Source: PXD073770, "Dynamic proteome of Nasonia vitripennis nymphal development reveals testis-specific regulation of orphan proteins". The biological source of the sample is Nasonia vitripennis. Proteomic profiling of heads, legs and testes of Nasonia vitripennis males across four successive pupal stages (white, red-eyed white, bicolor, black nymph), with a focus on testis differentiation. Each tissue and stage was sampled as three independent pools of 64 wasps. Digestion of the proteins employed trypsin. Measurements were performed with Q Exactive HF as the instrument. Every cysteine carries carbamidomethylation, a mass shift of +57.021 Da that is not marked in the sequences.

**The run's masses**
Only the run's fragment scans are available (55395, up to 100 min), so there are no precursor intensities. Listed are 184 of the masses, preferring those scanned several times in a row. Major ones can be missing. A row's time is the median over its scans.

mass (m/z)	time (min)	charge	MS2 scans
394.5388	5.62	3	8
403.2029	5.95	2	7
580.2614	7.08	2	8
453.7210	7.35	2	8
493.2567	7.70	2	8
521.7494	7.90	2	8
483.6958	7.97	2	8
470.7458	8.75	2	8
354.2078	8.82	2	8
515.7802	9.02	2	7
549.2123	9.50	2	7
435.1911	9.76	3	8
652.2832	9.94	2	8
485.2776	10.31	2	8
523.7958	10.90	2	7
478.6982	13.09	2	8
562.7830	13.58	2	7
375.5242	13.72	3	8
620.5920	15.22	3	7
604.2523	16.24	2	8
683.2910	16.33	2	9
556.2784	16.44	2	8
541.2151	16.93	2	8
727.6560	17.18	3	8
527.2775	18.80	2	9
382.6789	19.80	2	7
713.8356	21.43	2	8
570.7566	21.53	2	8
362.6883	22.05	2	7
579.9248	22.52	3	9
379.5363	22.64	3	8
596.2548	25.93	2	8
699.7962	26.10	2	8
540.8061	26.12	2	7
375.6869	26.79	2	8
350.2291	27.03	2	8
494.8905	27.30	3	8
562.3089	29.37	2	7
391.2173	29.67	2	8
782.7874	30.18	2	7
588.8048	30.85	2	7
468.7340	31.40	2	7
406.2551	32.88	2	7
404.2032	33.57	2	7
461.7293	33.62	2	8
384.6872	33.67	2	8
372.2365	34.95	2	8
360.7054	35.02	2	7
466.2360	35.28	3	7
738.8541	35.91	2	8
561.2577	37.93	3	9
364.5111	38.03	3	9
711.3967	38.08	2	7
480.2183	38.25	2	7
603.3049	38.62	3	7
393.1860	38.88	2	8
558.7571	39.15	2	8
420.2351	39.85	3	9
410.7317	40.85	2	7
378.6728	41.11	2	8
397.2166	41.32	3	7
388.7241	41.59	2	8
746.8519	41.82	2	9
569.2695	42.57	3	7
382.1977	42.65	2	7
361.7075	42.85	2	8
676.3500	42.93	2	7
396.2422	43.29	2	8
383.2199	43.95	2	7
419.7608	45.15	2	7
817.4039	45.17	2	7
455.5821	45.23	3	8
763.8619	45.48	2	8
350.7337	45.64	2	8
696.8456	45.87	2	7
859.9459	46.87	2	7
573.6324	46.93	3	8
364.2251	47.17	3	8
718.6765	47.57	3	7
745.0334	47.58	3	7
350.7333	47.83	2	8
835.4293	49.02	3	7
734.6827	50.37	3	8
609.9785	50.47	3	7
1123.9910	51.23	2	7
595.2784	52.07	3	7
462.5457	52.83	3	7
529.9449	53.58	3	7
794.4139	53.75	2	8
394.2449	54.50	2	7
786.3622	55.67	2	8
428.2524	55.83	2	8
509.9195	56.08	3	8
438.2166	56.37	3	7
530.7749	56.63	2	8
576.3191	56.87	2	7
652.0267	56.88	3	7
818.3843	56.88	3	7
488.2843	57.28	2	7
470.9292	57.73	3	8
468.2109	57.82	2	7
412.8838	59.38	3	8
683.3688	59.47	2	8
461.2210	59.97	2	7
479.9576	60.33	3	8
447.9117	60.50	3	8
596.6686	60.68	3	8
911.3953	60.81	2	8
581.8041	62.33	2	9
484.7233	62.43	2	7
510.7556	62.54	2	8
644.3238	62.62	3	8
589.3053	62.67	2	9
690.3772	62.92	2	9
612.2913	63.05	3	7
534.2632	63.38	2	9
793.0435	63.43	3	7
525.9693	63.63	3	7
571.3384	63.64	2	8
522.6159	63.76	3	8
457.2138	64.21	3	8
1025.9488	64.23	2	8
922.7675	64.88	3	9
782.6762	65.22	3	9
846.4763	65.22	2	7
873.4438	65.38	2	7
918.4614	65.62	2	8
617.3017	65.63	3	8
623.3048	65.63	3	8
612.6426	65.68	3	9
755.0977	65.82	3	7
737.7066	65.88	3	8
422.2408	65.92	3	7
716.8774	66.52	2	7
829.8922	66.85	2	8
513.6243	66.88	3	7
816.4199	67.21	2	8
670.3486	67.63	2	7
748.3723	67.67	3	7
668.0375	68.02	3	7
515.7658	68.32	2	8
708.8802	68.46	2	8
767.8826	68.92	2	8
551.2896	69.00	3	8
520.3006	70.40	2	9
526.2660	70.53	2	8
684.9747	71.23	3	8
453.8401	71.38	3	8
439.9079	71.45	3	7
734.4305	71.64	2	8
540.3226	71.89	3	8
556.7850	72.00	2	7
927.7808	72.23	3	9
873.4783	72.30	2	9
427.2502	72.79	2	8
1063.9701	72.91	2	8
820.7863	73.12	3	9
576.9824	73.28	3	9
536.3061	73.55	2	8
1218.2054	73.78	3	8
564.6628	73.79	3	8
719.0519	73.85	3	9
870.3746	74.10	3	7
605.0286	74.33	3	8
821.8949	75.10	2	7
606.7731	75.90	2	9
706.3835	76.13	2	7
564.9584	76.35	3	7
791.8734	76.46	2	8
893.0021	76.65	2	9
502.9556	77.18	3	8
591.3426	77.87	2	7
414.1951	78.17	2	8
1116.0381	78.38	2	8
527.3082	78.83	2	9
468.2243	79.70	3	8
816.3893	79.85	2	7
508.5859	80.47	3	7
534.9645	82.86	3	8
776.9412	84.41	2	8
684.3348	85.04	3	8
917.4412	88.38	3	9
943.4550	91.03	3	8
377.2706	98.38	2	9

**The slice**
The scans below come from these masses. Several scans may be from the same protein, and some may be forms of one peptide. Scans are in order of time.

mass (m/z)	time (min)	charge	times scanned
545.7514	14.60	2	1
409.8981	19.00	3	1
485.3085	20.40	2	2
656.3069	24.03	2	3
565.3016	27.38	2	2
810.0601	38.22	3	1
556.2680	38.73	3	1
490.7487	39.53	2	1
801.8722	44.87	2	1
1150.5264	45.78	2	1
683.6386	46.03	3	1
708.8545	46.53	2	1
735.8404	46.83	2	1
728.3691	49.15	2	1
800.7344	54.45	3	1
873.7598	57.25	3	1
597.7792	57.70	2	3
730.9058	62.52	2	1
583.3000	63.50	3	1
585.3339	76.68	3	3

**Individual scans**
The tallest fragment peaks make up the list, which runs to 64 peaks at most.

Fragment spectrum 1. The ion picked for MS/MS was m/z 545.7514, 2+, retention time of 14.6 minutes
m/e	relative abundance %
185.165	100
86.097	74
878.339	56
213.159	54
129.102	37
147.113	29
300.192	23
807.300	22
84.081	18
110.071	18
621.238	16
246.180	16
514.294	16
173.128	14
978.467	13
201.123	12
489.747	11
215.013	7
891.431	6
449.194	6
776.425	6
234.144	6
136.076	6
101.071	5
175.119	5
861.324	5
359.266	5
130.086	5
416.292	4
Proposed sequence: LVAGEGDNCR
Estimated probability: 99%
Lower-ranked matches: none close
Protein: Chitin-binding type-2 domain-containing protein (100120933, A0A7M7QHH9)
Assigned peaks:
ion	m/z
a2	185.165
imm. L/I	86.097
y8	878.339
b2	213.159
y7	807.300
y5	621.238
y3	449.194
y1	175.119

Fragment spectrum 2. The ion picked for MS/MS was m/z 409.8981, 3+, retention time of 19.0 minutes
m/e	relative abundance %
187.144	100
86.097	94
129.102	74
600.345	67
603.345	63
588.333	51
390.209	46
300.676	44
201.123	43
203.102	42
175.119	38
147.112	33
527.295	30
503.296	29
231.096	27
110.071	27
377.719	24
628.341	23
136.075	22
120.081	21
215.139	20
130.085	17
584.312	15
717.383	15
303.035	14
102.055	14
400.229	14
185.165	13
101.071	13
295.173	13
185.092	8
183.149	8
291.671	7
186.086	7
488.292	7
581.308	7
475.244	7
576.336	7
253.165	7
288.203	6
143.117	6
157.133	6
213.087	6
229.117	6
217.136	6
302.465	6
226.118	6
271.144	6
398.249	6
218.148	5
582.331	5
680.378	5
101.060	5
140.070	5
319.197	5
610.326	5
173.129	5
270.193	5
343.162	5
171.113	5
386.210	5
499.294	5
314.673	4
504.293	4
Proposed sequence: LRQETPLTNR
Estimated probability: 99%
Lower-ranked matches: none close
Protein: Enhancer of mRNA-decapping protein 4 (A0A7M7QHE3)
Assigned peaks:
ion	m/z
imm. L/I	86.097
y5	600.345
y3	390.209
y5++	300.676
y1	175.119
b4	527.295
y4	503.296
b5	628.341
imm. E	102.055
imm. Q	101.071
y5-H2O++	291.671
b2-NH3	253.165
b3	398.249
y5-H2O	582.331
b5-H2O	610.326
b2	270.193
a4	499.294
b5++	314.673

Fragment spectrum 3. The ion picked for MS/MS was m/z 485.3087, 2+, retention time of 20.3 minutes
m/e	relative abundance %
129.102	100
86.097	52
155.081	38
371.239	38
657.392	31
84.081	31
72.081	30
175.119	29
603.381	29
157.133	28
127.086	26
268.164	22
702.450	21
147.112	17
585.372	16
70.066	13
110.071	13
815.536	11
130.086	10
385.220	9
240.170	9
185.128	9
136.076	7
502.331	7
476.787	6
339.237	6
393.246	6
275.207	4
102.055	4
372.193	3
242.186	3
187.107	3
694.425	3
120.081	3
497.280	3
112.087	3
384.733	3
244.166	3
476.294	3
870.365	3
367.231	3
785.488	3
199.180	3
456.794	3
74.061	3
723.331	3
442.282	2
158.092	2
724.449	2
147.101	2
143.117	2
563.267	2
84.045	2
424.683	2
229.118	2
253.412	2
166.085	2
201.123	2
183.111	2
Proposed sequence: GPLVTGGIKK
Estimated probability: 99%
Lower-ranked matches: none close
Protein: Translation machinery-associated protein 7 homolog (100114417, A0A7M7LUU0)
Assigned peaks:
ion	m/z
y1-H2O	129.102
imm. L/I	86.097
b2	155.081
imm. K-NH3	84.081
imm. V	72.081
y6	603.381
a2	127.086
b3	268.164
y7	702.450
y1	147.112
y6-H2O	585.372
imm. P	70.066
y8	815.536
y1-NH3	130.086
a3	240.170
y5	502.331
parent-NH3++	476.787
a4	339.237
y2	275.207
int IK	242.186
parent-H2O++	476.294
b4	367.231
y9++	456.794
imm. T	74.061
int VT	201.123
int VT-H2O	183.111

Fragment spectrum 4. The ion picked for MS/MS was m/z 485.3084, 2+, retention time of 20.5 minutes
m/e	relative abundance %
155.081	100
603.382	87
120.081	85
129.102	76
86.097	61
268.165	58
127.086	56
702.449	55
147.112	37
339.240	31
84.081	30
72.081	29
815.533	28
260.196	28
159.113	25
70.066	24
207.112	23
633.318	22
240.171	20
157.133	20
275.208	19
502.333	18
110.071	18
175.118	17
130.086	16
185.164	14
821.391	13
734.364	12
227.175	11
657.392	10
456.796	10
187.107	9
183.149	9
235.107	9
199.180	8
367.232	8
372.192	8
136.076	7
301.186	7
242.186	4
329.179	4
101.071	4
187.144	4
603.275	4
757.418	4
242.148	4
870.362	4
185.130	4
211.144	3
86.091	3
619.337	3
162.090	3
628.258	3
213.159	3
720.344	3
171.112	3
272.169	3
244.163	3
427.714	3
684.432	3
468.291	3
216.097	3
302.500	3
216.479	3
The same precursor as scan 3 and at about the same time. Recurring here: scan 3's b4, y1, y2, y5, y6, y7, y8 and y9++.
Proposed sequence: GPLVTGGIKK
Estimated probability: 99%
Lower-ranked matches: none close
Protein: Translation machinery-associated protein 7 homolog (100114417, A0A7M7LUU0)
Assigned peaks:
ion	m/z
b2	155.081
y6	603.382
y1-H2O	129.102
imm. L/I	86.097
b3	268.165
a2	127.086
y7	702.449
y1	147.112
a4	339.240
imm. K-NH3	84.081
imm. V	72.081
y8	815.533
imm. P	70.066
a3	240.171
y2	275.208
y5	502.333
y1-NH3	130.086
int LV-CO	185.164
y9++	456.796
int PL-CO	183.149
b4	367.232
int IK	242.186
int TGGI	329.179
int PL	211.144
int LV	213.159
int GI	171.112
y7-H2O	684.432
int TGG	216.097

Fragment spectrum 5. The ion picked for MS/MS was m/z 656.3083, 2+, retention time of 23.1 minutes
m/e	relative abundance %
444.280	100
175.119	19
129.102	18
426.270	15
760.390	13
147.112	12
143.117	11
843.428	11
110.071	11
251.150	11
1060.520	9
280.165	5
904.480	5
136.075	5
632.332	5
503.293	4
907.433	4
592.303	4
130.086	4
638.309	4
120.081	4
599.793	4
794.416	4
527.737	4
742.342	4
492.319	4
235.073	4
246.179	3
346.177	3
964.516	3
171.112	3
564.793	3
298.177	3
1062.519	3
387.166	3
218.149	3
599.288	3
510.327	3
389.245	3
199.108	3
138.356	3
Proposed sequence: GLSM(ox)M(ox)QENTIR
Estimated probability: 99%
Lower-ranked matches: none close
Protein: Enhancer of mRNA-decapping protein 4 (A0A7M7QHE3)
Assigned peaks:
ion	m/z
y1	175.119
y6	760.390
a2	143.117
y7-CH4SO	843.428
y5	632.332
y4	503.293
y7	907.433
y8++	527.737
b2	171.112
b4-H2O	387.166
y3	389.245

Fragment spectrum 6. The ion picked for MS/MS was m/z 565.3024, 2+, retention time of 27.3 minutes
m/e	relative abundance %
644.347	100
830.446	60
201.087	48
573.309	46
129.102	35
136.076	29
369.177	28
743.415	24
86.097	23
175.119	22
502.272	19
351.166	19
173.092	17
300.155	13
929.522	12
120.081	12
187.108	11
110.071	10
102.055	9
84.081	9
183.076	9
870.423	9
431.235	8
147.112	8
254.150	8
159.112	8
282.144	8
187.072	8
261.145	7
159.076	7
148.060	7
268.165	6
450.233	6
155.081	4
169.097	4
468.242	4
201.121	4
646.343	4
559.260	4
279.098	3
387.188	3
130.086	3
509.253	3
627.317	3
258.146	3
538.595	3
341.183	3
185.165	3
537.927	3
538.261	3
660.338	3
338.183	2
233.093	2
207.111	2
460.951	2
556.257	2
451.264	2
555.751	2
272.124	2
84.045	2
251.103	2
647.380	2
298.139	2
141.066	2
Proposed sequence: EAVSVAAANAAR
Estimated probability: 99%
Lower-ranked matches: none close
Protein: Enhancer of mRNA-decapping protein 4 (A0A7M7QHE3)
Assigned peaks:
ion	m/z
y7	644.347
y9	830.446
b2	201.087
y6	573.309
b4-H2O	369.177
y8	743.415
y1	175.119
y5	502.272
a2	173.092
b3	300.155
y10	929.522
int VS	187.108
a1	102.055
b2-H2O	183.076
y4	431.235
int VS-CO	159.112
b3-H2O	282.144
int VS-H2O	169.097
b5-H2O	468.242
b4	387.188
y7-NH3	627.317
int AVS	258.146
imm. E-H2O	84.045

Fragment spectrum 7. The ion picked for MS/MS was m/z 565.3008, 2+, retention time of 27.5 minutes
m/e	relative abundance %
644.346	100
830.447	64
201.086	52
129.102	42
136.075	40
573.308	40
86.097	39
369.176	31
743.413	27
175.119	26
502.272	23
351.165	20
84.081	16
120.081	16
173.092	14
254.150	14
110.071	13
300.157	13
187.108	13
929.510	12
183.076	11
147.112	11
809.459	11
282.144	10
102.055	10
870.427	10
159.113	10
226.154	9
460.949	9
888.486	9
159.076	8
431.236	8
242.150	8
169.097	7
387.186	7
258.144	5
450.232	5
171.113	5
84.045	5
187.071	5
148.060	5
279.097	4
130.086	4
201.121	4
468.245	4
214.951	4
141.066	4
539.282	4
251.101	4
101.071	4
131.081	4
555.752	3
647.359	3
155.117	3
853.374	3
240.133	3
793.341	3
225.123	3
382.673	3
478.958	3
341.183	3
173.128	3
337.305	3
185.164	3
The same precursor as scan 6 and at about the same time. Recurring here: scan 6's y1, y4, y5, y6, y7, y8, y9 and y10.
Proposed sequence: EAVSVAAANAAR
Estimated probability: 99%
Lower-ranked matches: none close
Protein: Enhancer of mRNA-decapping protein 4 (A0A7M7QHE3)
Assigned peaks:
ion	m/z
y7	644.346
y9	830.447
b2	201.086
y6	573.308
b4-H2O	369.176
y8	743.413
y1	175.119
y5	502.272
a2	173.092
b3	300.157
int VS	187.108
y10	929.510
b2-H2O	183.076
b3-H2O	282.144
a1	102.055
int VS-CO	159.113
y4	431.236
int VAA	242.150
int VS-H2O	169.097
b4	387.186
int AVS	258.144
int AV	171.113
imm. E-H2O	84.045
b5-H2O	468.245
b6-H2O	539.282
int AVS-H2O	240.133

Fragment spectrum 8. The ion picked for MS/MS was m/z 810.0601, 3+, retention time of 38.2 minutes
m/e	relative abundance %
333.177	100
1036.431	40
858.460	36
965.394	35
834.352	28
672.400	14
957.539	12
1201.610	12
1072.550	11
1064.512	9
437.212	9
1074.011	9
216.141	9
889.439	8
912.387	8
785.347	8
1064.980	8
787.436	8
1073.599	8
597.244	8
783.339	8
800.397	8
Proposed sequence: DAIHAM(ox)QEQGKEDVADGQLNIK via the M+2 peak
Estimated probability: 85%
Lower-ranked matches: none close
Protein: Enhancer of mRNA-decapping protein 4 (A0A7M7QHE3)
Assigned peaks:
ion	m/z
y8	858.460
y6	672.400
y9	957.539
y11	1201.610
y10	1072.550
b4	437.212
b8	912.387
y7	787.436
b7	783.339

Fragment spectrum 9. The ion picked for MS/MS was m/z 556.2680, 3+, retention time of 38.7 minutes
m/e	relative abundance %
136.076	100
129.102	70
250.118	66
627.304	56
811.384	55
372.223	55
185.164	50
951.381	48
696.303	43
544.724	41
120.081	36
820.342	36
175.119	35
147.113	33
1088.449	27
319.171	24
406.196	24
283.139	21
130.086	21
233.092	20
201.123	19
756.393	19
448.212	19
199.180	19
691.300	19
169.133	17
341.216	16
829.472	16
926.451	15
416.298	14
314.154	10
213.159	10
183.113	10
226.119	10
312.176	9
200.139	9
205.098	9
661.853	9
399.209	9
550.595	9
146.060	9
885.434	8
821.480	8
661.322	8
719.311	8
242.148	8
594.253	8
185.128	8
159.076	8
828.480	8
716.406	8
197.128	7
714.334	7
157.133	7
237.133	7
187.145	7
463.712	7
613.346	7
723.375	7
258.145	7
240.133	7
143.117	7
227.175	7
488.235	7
Proposed sequence: VLQVDADDPSPMSHR
Estimated probability: 99%
Lower-ranked matches: none close
Protein: Enhancer of mRNA-decapping protein 4 (A0A7M7QHE3)
Assigned peaks:
ion	m/z
y5	627.304
y7	811.384
a2	185.164
y1	175.119
y7++	406.196
b3	341.216
y5++	314.154
b2	213.159
y2	312.176
y3	399.209
parent-NH3+++	550.595
y13-NH3++	719.311
y6	714.334
y8++	463.712

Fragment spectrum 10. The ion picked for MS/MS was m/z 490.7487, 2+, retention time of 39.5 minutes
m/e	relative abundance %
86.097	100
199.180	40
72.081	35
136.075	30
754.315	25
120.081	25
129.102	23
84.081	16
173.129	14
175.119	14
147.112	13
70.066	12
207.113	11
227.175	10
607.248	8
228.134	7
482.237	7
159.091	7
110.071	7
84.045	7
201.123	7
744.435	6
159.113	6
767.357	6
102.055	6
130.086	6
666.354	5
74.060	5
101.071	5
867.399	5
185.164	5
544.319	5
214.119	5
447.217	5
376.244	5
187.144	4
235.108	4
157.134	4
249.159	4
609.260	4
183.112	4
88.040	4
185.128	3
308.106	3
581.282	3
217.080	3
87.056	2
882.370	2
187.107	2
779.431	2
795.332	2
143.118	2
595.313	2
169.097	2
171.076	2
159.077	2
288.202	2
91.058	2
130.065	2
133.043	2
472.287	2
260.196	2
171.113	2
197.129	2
Proposed sequence: LLFCNGEK
Estimated probability: 99%
Lower-ranked matches: none close
Protein: Chitin-binding type-2 domain-containing protein (100120933, A0A7M7QHH9)
Assigned peaks:
ion	m/z
imm. L/I	86.097
a2	199.180
y6	754.315
imm. F	120.081
y1-H2O	129.102
imm. K-NH3	84.081
y1	147.112
b2	227.175
y5	607.248
parent-NH3++	482.237
imm. E-H2O	84.045
imm. E	102.055
y1-NH3	130.086
y7	867.399
y4	447.217
int FC	308.106
imm. N	87.056
imm. C(cam)	133.043

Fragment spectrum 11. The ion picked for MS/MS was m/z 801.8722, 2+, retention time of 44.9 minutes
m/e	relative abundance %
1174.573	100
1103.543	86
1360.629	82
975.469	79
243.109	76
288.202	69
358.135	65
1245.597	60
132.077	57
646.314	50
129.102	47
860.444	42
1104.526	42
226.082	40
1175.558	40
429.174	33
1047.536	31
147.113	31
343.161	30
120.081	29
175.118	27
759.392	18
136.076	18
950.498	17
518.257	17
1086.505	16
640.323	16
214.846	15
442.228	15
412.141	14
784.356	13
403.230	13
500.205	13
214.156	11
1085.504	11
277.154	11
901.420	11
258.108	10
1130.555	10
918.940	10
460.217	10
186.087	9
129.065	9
Proposed sequence: NQDAAQDTLQDDLR
Estimated probability: 99%
Lower-ranked matches: none close
Protein: J domain-containing protein (100117252, A0A7M7TCG5)
Assigned peaks:
ion	m/z
y10	1174.573
y9	1103.543
y12	1360.629
y8	975.469
b2	243.109
y2	288.202
b3	358.135
y11	1245.597
y5	646.314
y7	860.444
b2-NH3	226.082
b4	429.174
y1	175.118
y6	759.392
y4	518.257
y9-NH3	1086.505
b4-NH3	412.141
y3	403.230
b5	500.205
b10	1085.504
int DAA	258.108

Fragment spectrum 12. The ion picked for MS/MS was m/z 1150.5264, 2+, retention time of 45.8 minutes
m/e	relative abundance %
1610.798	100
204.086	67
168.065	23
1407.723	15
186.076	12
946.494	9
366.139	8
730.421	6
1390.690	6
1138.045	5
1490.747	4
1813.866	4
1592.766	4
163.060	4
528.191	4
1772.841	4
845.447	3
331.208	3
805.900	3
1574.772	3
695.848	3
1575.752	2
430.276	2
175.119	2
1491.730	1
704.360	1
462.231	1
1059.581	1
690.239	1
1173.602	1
Proposed sequence: YAN(HexNAc2Hex3)LTDNSVVGVR
Estimated probability: 90%
Lower-ranked matches: none close
Protein: Chitin-binding type-2 domain-containing protein (100120933, A0A7M7QHH9)
Assigned peaks:
ion	m/z
Y1	1610.798
oxonium HexNAc	204.086
oxonium HexNAc-2H2O	168.065
Y0	1407.723
oxonium HexNAc-H2O	186.076
y9	946.494
oxonium HexHexNAc	366.139
y7	730.421
Y2	1813.866
oxonium Hex2HexNAc	528.191
y8	845.447
y3	331.208
Y1++	805.900
y4	430.276
y1	175.119
Y0++	704.360
b4	462.231
y10	1059.581

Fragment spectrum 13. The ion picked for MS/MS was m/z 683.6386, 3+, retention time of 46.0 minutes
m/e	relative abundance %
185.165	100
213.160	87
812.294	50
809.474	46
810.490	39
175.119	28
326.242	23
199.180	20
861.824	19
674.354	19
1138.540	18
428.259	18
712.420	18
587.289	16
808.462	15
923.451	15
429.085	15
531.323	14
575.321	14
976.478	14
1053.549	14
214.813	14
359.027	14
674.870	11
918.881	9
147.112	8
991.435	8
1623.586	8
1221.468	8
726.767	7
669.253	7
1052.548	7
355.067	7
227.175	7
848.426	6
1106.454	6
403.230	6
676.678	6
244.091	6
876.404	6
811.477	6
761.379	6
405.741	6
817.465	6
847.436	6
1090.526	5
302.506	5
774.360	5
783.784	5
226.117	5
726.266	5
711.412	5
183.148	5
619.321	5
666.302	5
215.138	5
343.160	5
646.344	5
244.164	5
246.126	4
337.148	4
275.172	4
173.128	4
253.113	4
Proposed sequence: LVLVGDDDDDDDDDKVER via the M+1 peak
Estimated probability: 99%
Lower-ranked matches: none close
Protein: J domain-containing protein (100117252, A0A7M7TCG5)
Assigned peaks:
ion	m/z
a2	185.165
b2	213.160
y14++	812.294
y1	175.119
b3	326.242
y15++	861.824
y4	531.323
y8	991.435
y14	1623.586
y10	1221.468
y12++ isotope	726.767
y9	1106.454
y3	403.230
y7	876.404
y6	761.379
y13++	783.784
y12++	726.266
y5	646.344

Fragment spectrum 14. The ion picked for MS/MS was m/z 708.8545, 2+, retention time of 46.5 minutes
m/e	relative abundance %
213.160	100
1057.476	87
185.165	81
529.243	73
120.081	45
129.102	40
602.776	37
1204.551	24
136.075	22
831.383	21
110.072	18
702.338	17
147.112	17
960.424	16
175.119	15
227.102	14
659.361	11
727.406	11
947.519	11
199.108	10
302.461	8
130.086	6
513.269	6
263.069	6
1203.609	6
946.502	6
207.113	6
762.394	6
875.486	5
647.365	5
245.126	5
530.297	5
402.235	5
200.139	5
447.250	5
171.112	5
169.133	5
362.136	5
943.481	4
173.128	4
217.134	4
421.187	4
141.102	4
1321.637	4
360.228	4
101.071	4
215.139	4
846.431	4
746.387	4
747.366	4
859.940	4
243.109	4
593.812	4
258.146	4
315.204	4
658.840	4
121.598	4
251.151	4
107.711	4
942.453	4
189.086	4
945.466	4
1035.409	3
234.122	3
Proposed sequence: IVFPEEGDQGPTK
Estimated probability: 99%
Lower-ranked matches: none close
Protein: J domain-containing protein (100117252, A0A7M7TCG5)
Assigned peaks:
ion	m/z
b2	213.160
y10	1057.476
a2	185.165
y10++	529.243
imm. F	120.081
y1-H2O	129.102
y11++	602.776
y11	1204.551
y8	831.383
y7	702.338
y1	147.112
y9	960.424
int PE	227.102
int PT	199.108
y1-NH3	130.086
y5-NH3	513.269
int FP	245.126
y5	530.297
y4	402.235
int PT-CO	171.112
int FP-CO	217.134
b3	360.228
imm. Q	101.071

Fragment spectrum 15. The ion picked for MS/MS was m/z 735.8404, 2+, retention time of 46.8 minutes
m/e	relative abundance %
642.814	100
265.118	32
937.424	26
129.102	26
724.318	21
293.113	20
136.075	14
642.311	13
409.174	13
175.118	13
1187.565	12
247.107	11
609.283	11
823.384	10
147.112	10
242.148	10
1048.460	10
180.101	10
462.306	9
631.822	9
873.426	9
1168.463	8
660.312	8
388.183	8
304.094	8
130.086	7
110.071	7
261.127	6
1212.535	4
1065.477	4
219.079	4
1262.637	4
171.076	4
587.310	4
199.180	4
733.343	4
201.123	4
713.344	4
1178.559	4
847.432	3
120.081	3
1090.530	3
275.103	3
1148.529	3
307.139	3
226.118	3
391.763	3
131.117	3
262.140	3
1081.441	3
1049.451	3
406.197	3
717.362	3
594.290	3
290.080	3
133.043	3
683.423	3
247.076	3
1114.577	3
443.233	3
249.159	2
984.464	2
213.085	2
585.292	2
Proposed sequence: EYLQNVDSIM(ox)DK
Estimated probability: 99%
Lower-ranked matches: none close
Protein: Enhancer of mRNA-decapping protein 4 (A0A7M7QHE3)
Assigned peaks:
ion	m/z
a2	265.118
y8	937.424
y1-H2O	129.102
y6	724.318
b2	293.113
imm. Y	136.075
y3	409.174
y5	609.283
y7	823.384
y1	147.112
y9-NH3	1048.460
y8-CH4SO	873.426
b3-H2O	388.183
y1-NH3	130.086
y9	1065.477
y10	1178.559
b2-H2O	275.103
y2	262.140
b3	406.197
y10-CH4SO	1114.577

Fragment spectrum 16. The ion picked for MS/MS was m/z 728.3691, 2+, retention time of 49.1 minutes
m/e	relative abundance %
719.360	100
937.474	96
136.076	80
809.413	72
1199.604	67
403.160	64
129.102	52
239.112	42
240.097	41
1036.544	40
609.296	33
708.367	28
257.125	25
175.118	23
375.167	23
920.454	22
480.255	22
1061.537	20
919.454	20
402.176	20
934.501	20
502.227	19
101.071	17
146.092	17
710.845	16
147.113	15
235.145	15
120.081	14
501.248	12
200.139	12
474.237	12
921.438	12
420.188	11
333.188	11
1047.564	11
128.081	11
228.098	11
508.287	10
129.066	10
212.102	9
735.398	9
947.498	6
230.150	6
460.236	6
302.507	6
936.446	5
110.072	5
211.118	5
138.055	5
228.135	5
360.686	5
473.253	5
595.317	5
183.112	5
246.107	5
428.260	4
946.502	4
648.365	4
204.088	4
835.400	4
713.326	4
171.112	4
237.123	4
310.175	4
Proposed sequence: QQYVQTVEFTGR
Estimated probability: 90%
Lower-ranked matches: none close
Protein: Enhancer of mRNA-decapping protein 4 (A0A7M7QHE3)
Assigned peaks:
ion	m/z
parent-H2O++	719.360
y8	937.474
imm. Y	136.076
y7	809.413
y10	1199.604
b3-NH3	403.160
b2-H2O	239.112
b2-NH3	240.097
y9	1036.544
y5	609.296
y6	708.367
b2	257.125
y1	175.118
y8-NH3	920.454
y4	480.255
y8-H2O	919.454
b3-H2O	402.176
b4-NH3	502.227
a1	101.071
imm. F	120.081
b4-H2O	501.248
int VQ-CO	200.139
b3	420.188
y3	333.188
y8-H2O++	460.236
int VQ	228.135

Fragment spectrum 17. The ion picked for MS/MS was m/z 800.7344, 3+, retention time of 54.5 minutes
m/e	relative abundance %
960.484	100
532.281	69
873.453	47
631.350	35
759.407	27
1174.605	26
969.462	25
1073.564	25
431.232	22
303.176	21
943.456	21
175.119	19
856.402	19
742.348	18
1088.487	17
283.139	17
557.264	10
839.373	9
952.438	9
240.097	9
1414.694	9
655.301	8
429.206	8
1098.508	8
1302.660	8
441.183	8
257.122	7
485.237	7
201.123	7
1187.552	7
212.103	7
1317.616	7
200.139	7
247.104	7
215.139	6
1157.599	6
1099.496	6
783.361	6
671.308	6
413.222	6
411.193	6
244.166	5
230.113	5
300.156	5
Proposed sequence: ATQQQNANIEQTLSNQVTQQR
Estimated probability: 99%
Lower-ranked matches: none close
Protein: Enhancer of mRNA-decapping protein 4 (A0A7M7QHE3)
Assigned peaks:
ion	m/z
y8	960.484
y4	532.281
y7	873.453
y5	631.350
y6	759.407
y10	1174.605
b9	969.462
y9	1073.564
y3	431.232
y2	303.176
y8-NH3	943.456
y1	175.119
b8	856.402
b7	742.348
b3-H2O	283.139
b5	557.264
b8-NH3	839.373
b9-NH3	952.438
y12-NH3	1414.694
b4	429.206
b10	1098.508
y11	1302.660
int QQ	257.122
int LS	201.123
int TQ-H2O	212.103
int TL	215.139
y10-NH3	1157.599
b6	671.308
y3-H2O	413.222
b4-H2O	411.193
int TQ	230.113

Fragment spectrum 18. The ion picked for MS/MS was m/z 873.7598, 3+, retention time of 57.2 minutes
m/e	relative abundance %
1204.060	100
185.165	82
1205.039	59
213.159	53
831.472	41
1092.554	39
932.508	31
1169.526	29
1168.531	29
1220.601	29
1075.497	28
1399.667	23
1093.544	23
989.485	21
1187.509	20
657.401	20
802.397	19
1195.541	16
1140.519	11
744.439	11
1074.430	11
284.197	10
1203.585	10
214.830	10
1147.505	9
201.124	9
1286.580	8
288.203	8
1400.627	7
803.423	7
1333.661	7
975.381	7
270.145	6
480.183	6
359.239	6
Proposed sequence: LVAGEGDNCRDVIQCTSSGLQAIR
Estimated probability: 99%
Lower-ranked matches: none close
Protein: Chitin-binding type-2 domain-containing protein (100120933, A0A7M7QHH9)
Assigned peaks:
ion	m/z
y22++	1204.060
a2	185.165
b2	213.159
y8	831.472
y10	1092.554
y9	932.508
y21++	1168.531
y11	1220.601
y19++	1075.497
b13	1399.667
y17++	989.485
b11	1187.509
y6	657.401
y22-NH3++	1195.541
y7	744.439
b3	284.197
y11-NH3	1203.585
b12	1286.580
y2	288.203
y3	359.239

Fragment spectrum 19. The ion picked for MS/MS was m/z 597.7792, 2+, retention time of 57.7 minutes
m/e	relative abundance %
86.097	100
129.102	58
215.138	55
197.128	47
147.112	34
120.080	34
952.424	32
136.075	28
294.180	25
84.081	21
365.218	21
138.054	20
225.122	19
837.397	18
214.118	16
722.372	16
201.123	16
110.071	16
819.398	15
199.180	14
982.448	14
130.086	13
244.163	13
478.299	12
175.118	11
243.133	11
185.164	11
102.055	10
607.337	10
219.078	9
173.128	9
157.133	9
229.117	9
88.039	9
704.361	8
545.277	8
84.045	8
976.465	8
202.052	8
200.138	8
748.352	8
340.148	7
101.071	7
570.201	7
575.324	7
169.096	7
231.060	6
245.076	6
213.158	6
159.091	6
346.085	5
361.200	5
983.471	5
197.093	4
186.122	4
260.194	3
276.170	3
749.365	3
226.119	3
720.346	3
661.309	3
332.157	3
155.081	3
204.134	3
Proposed sequence: ELDDDELAFK
Estimated probability: 99%
Lower-ranked matches: none close
Protein: Translation machinery-associated protein 7 homolog (100114417, A0A7M7LUU0)
Assigned peaks:
ion	m/z
imm. L/I	86.097
y1-H2O	129.102
a2	215.138
y1	147.112
imm. F	120.080
y8	952.424
y2	294.180
imm. K-NH3	84.081
y3	365.218
b2-H2O	225.122
y7	837.397
y6	722.372
int LD-CO	201.123
y1-NH3	130.086
y4	478.299
b2	243.133
a1	102.055
y5	607.337
int LD	229.117
imm. D	88.039
y6-H2O	704.361
imm. E-H2O	84.045
b3-H2O	340.148
b5-H2O	570.201
int DD	231.060
int DE	245.076
int DDD	346.085
y2-H2O	276.170

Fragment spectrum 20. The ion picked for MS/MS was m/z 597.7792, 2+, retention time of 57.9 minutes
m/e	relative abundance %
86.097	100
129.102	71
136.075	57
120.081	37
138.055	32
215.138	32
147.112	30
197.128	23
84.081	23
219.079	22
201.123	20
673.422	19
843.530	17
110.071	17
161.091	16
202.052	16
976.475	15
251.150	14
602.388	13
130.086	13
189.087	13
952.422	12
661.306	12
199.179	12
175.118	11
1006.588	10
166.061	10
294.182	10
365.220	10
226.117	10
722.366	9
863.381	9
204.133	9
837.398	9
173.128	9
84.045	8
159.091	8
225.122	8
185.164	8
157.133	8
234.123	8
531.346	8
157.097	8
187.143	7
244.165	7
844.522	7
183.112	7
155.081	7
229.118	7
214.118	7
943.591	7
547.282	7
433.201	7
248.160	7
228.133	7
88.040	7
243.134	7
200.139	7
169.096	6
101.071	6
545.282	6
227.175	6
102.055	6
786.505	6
Same precursor as scan 19 and at about the same time. The peaks in common include that scan's b2, y1, y2, y3, y6, y7 and y8.
Proposed sequence: ELDDDELAFK
Estimated probability: 99%
Lower-ranked matches: none close
Protein: Translation machinery-associated protein 7 homolog (100114417, A0A7M7LUU0)
Assigned peaks:
ion	m/z
imm. L/I	86.097
y1-H2O	129.102
imm. F	120.081
a2	215.138
y1	147.112
imm. K-NH3	84.081
y1-NH3	130.086
y8	952.422
y2	294.182
y3	365.220
y6	722.366
y7	837.398
imm. E-H2O	84.045
b2-H2O	225.122
imm. D	88.040
b2	243.134
a1	102.055
Looks chimeric with: TSYGLAAGIITK (2+, m/z 597.84): b2 189.087, y2 248.160, y5 531.346, y6 602.388, y7 673.422, y8 786.505, y9 843.530, y10 1006.588

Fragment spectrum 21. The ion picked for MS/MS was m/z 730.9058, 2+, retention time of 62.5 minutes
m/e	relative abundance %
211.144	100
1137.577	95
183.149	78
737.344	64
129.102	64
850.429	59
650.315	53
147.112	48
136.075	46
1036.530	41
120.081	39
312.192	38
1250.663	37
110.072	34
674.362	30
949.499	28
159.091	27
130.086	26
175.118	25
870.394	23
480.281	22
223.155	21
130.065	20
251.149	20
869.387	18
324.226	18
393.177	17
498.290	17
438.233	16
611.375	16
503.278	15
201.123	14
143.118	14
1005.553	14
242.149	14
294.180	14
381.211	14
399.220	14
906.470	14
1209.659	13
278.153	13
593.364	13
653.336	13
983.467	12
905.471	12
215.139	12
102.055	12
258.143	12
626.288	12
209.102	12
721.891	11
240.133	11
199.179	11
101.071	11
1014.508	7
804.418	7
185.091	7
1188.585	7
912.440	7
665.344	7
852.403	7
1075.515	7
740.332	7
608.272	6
Proposed sequence: IPITSVISPDYQK
Estimated probability: 99%
Lower-ranked matches: none close
Protein: J domain-containing protein (100117252, A0A7M7TCG5)
Assigned peaks:
ion	m/z
b2	211.144
y10	1137.577
a2	183.149
y6	737.344
y1-H2O	129.102
y7	850.429
y5	650.315
y1	147.112
imm. Y	136.075
y9	1036.530
int PIT	312.192
y11	1250.663
y12++	674.362
y8	949.499
y1-NH3	130.086
b3	324.226
int PITSV	498.290
y3	438.233
b6	611.375
int IS	201.123
b10-H2O	1005.553
int PIT-H2O	294.180
int PITS	399.220
b6-H2O	593.364
int IT	215.139
y2-NH3	258.143
parent-H2O++	721.891
imm. Q	101.071
int SP	185.091

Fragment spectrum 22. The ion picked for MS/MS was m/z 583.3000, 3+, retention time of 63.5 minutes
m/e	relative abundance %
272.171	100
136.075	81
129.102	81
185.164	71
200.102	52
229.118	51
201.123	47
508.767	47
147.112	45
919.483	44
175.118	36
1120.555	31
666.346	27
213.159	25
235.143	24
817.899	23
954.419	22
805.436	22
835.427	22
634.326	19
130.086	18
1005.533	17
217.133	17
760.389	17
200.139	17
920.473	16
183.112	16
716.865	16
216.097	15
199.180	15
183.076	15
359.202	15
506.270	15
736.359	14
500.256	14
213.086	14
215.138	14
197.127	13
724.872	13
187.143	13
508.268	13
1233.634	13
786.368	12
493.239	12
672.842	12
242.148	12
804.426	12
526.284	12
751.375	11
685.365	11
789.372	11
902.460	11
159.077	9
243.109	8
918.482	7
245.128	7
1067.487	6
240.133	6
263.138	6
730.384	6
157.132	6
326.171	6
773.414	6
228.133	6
Proposed sequence: IDASQIDGIVKDNMTK
Estimated probability: 99%
Lower-ranked matches: none close
Protein: Enhancer of mRNA-decapping protein 4 (A0A7M7QHE3)
Assigned peaks:
ion	m/z
y1-H2O	129.102
b2	229.118
a2	201.123
y1	147.112
y10	1120.555
y15++	817.899
y7	835.427
y1-NH3	130.086
y9	1005.533
y14++	760.389
y6	736.359
y13++	724.872
y11	1233.634
y4	493.239
y12-NH3++	672.842
y14-H2O++	751.375
Looks chimeric with: FPNGLQFPSR (2+, m/z 581.80): y1 175.118, b2 245.128, y3 359.202, y4 506.270, y5 634.326, y7 804.426

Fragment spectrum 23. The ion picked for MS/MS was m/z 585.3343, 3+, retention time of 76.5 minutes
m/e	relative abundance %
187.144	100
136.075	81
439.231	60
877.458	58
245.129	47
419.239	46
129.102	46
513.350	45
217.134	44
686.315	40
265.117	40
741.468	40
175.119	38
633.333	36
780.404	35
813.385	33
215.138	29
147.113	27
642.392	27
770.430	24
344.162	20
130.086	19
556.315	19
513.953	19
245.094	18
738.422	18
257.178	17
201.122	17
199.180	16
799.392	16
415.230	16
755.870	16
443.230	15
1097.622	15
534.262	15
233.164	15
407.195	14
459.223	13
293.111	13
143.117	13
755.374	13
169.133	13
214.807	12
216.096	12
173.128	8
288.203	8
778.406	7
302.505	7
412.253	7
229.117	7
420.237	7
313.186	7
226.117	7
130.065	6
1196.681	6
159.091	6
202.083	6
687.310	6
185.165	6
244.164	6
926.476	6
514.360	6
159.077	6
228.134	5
Proposed sequence: TIPM(ox)VVQDIVEPLKR
Estimated probability: 99%
Lower-ranked matches: none close
Protein: Enhancer of mRNA-decapping protein 4 (A0A7M7QHE3)
Assigned peaks:
ion	m/z
a2	187.144
y4	513.350
int PM(ox)VVQD	686.315
y6	741.468
y1	175.119
b2	215.138
y5	642.392
y13++	770.430
int PM(ox)V	344.162
y13+++	513.953
y4++	257.178
int PM(ox)VV	443.230
y9	1097.622
b4	459.223
y5-NH3++	313.186

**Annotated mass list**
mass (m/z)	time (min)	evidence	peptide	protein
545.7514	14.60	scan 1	LVAGEGDNCR	Chitin-binding type-2 domain-containing protein (A0A7M7QHH9)
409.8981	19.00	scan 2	LRQETPLTNR	Enhancer of mRNA-decapping protein 4 (A0A7M7QHE3)
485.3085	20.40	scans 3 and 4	GPLVTGGIKK	Translation machinery-associated protein 7 homolog (A0A7M7LUU0)
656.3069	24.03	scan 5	GLSM(ox)M(ox)QENTIR	Enhancer of mRNA-decapping protein 4 (A0A7M7QHE3)
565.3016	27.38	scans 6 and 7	EAVSVAAANAAR	Enhancer of mRNA-decapping protein 4 (A0A7M7QHE3)
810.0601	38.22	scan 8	DAIHAM(ox)QEQGKEDVADGQLNIK via the M+2 peak	Enhancer of mRNA-decapping protein 4 (A0A7M7QHE3)
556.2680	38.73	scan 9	VLQVDADDPSPMSHR	Enhancer of mRNA-decapping protein 4 (A0A7M7QHE3)
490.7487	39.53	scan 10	LLFCNGEK	Chitin-binding type-2 domain-containing protein (A0A7M7QHH9)
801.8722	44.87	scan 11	NQDAAQDTLQDDLR	J domain-containing protein (A0A7M7TCG5)
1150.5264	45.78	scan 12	YAN(HexNAc2Hex3)LTDNSVVGVR	Chitin-binding type-2 domain-containing protein (A0A7M7QHH9)
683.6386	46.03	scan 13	LVLVGDDDDDDDDDKVER via the M+1 peak	J domain-containing protein (A0A7M7TCG5)
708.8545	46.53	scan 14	IVFPEEGDQGPTK	J domain-containing protein (A0A7M7TCG5)
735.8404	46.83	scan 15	EYLQNVDSIM(ox)DK	Enhancer of mRNA-decapping protein 4 (A0A7M7QHE3)
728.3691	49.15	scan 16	QQYVQTVEFTGR	Enhancer of mRNA-decapping protein 4 (A0A7M7QHE3)
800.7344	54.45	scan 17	ATQQQNANIEQTLSNQVTQQR	Enhancer of mRNA-decapping protein 4 (A0A7M7QHE3)
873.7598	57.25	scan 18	LVAGEGDNCRDVIQCTSSGLQAIR	Chitin-binding type-2 domain-containing protein (A0A7M7QHH9)
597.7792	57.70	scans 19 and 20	ELDDDELAFK	Translation machinery-associated protein 7 homolog (A0A7M7LUU0)
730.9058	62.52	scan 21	IPITSVISPDYQK	J domain-containing protein (A0A7M7TCG5)
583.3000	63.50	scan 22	IDASQIDGIVKDNMTK	Enhancer of mRNA-decapping protein 4 (A0A7M7QHE3)
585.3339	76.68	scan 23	TIPM(ox)VVQDIVEPLKR	Enhancer of mRNA-decapping protein 4 (A0A7M7QHE3)

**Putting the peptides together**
- Scans 1, 10, 12 and 18: 4 peptides of Chitin-binding type-2 domain-containing protein (100120933, A0A7M7QHH9). These scans cover residues 58-81, 140-147 and 296-308 of its 541 residues.
- Scans 2, 5, 6, 7, 8, 9, 15, 16, 17, 22 and 23: 10 peptides of Enhancer of mRNA-decapping protein 4 (A0A7M7QHE3). These scans cover residues 11-22, 152-166, 628-649, 703-712, 720-740, 757-771, 775-790, 799-810, 850-861 and 889-899 of its 1078 residues.
- Scans 3, 4, 19 and 20: 2 peptides of Translation machinery-associated protein 7 homolog (100114417, A0A7M7LUU0). These scans cover residues 58-67 and 88-97 of its 101 residues.
- Scans 11, 13, 14 and 21: 4 peptides of J domain-containing protein (100117252, A0A7M7TCG5). These scans cover residues 55-68, 186-203, 230-242 and 295-307 of its 390 residues.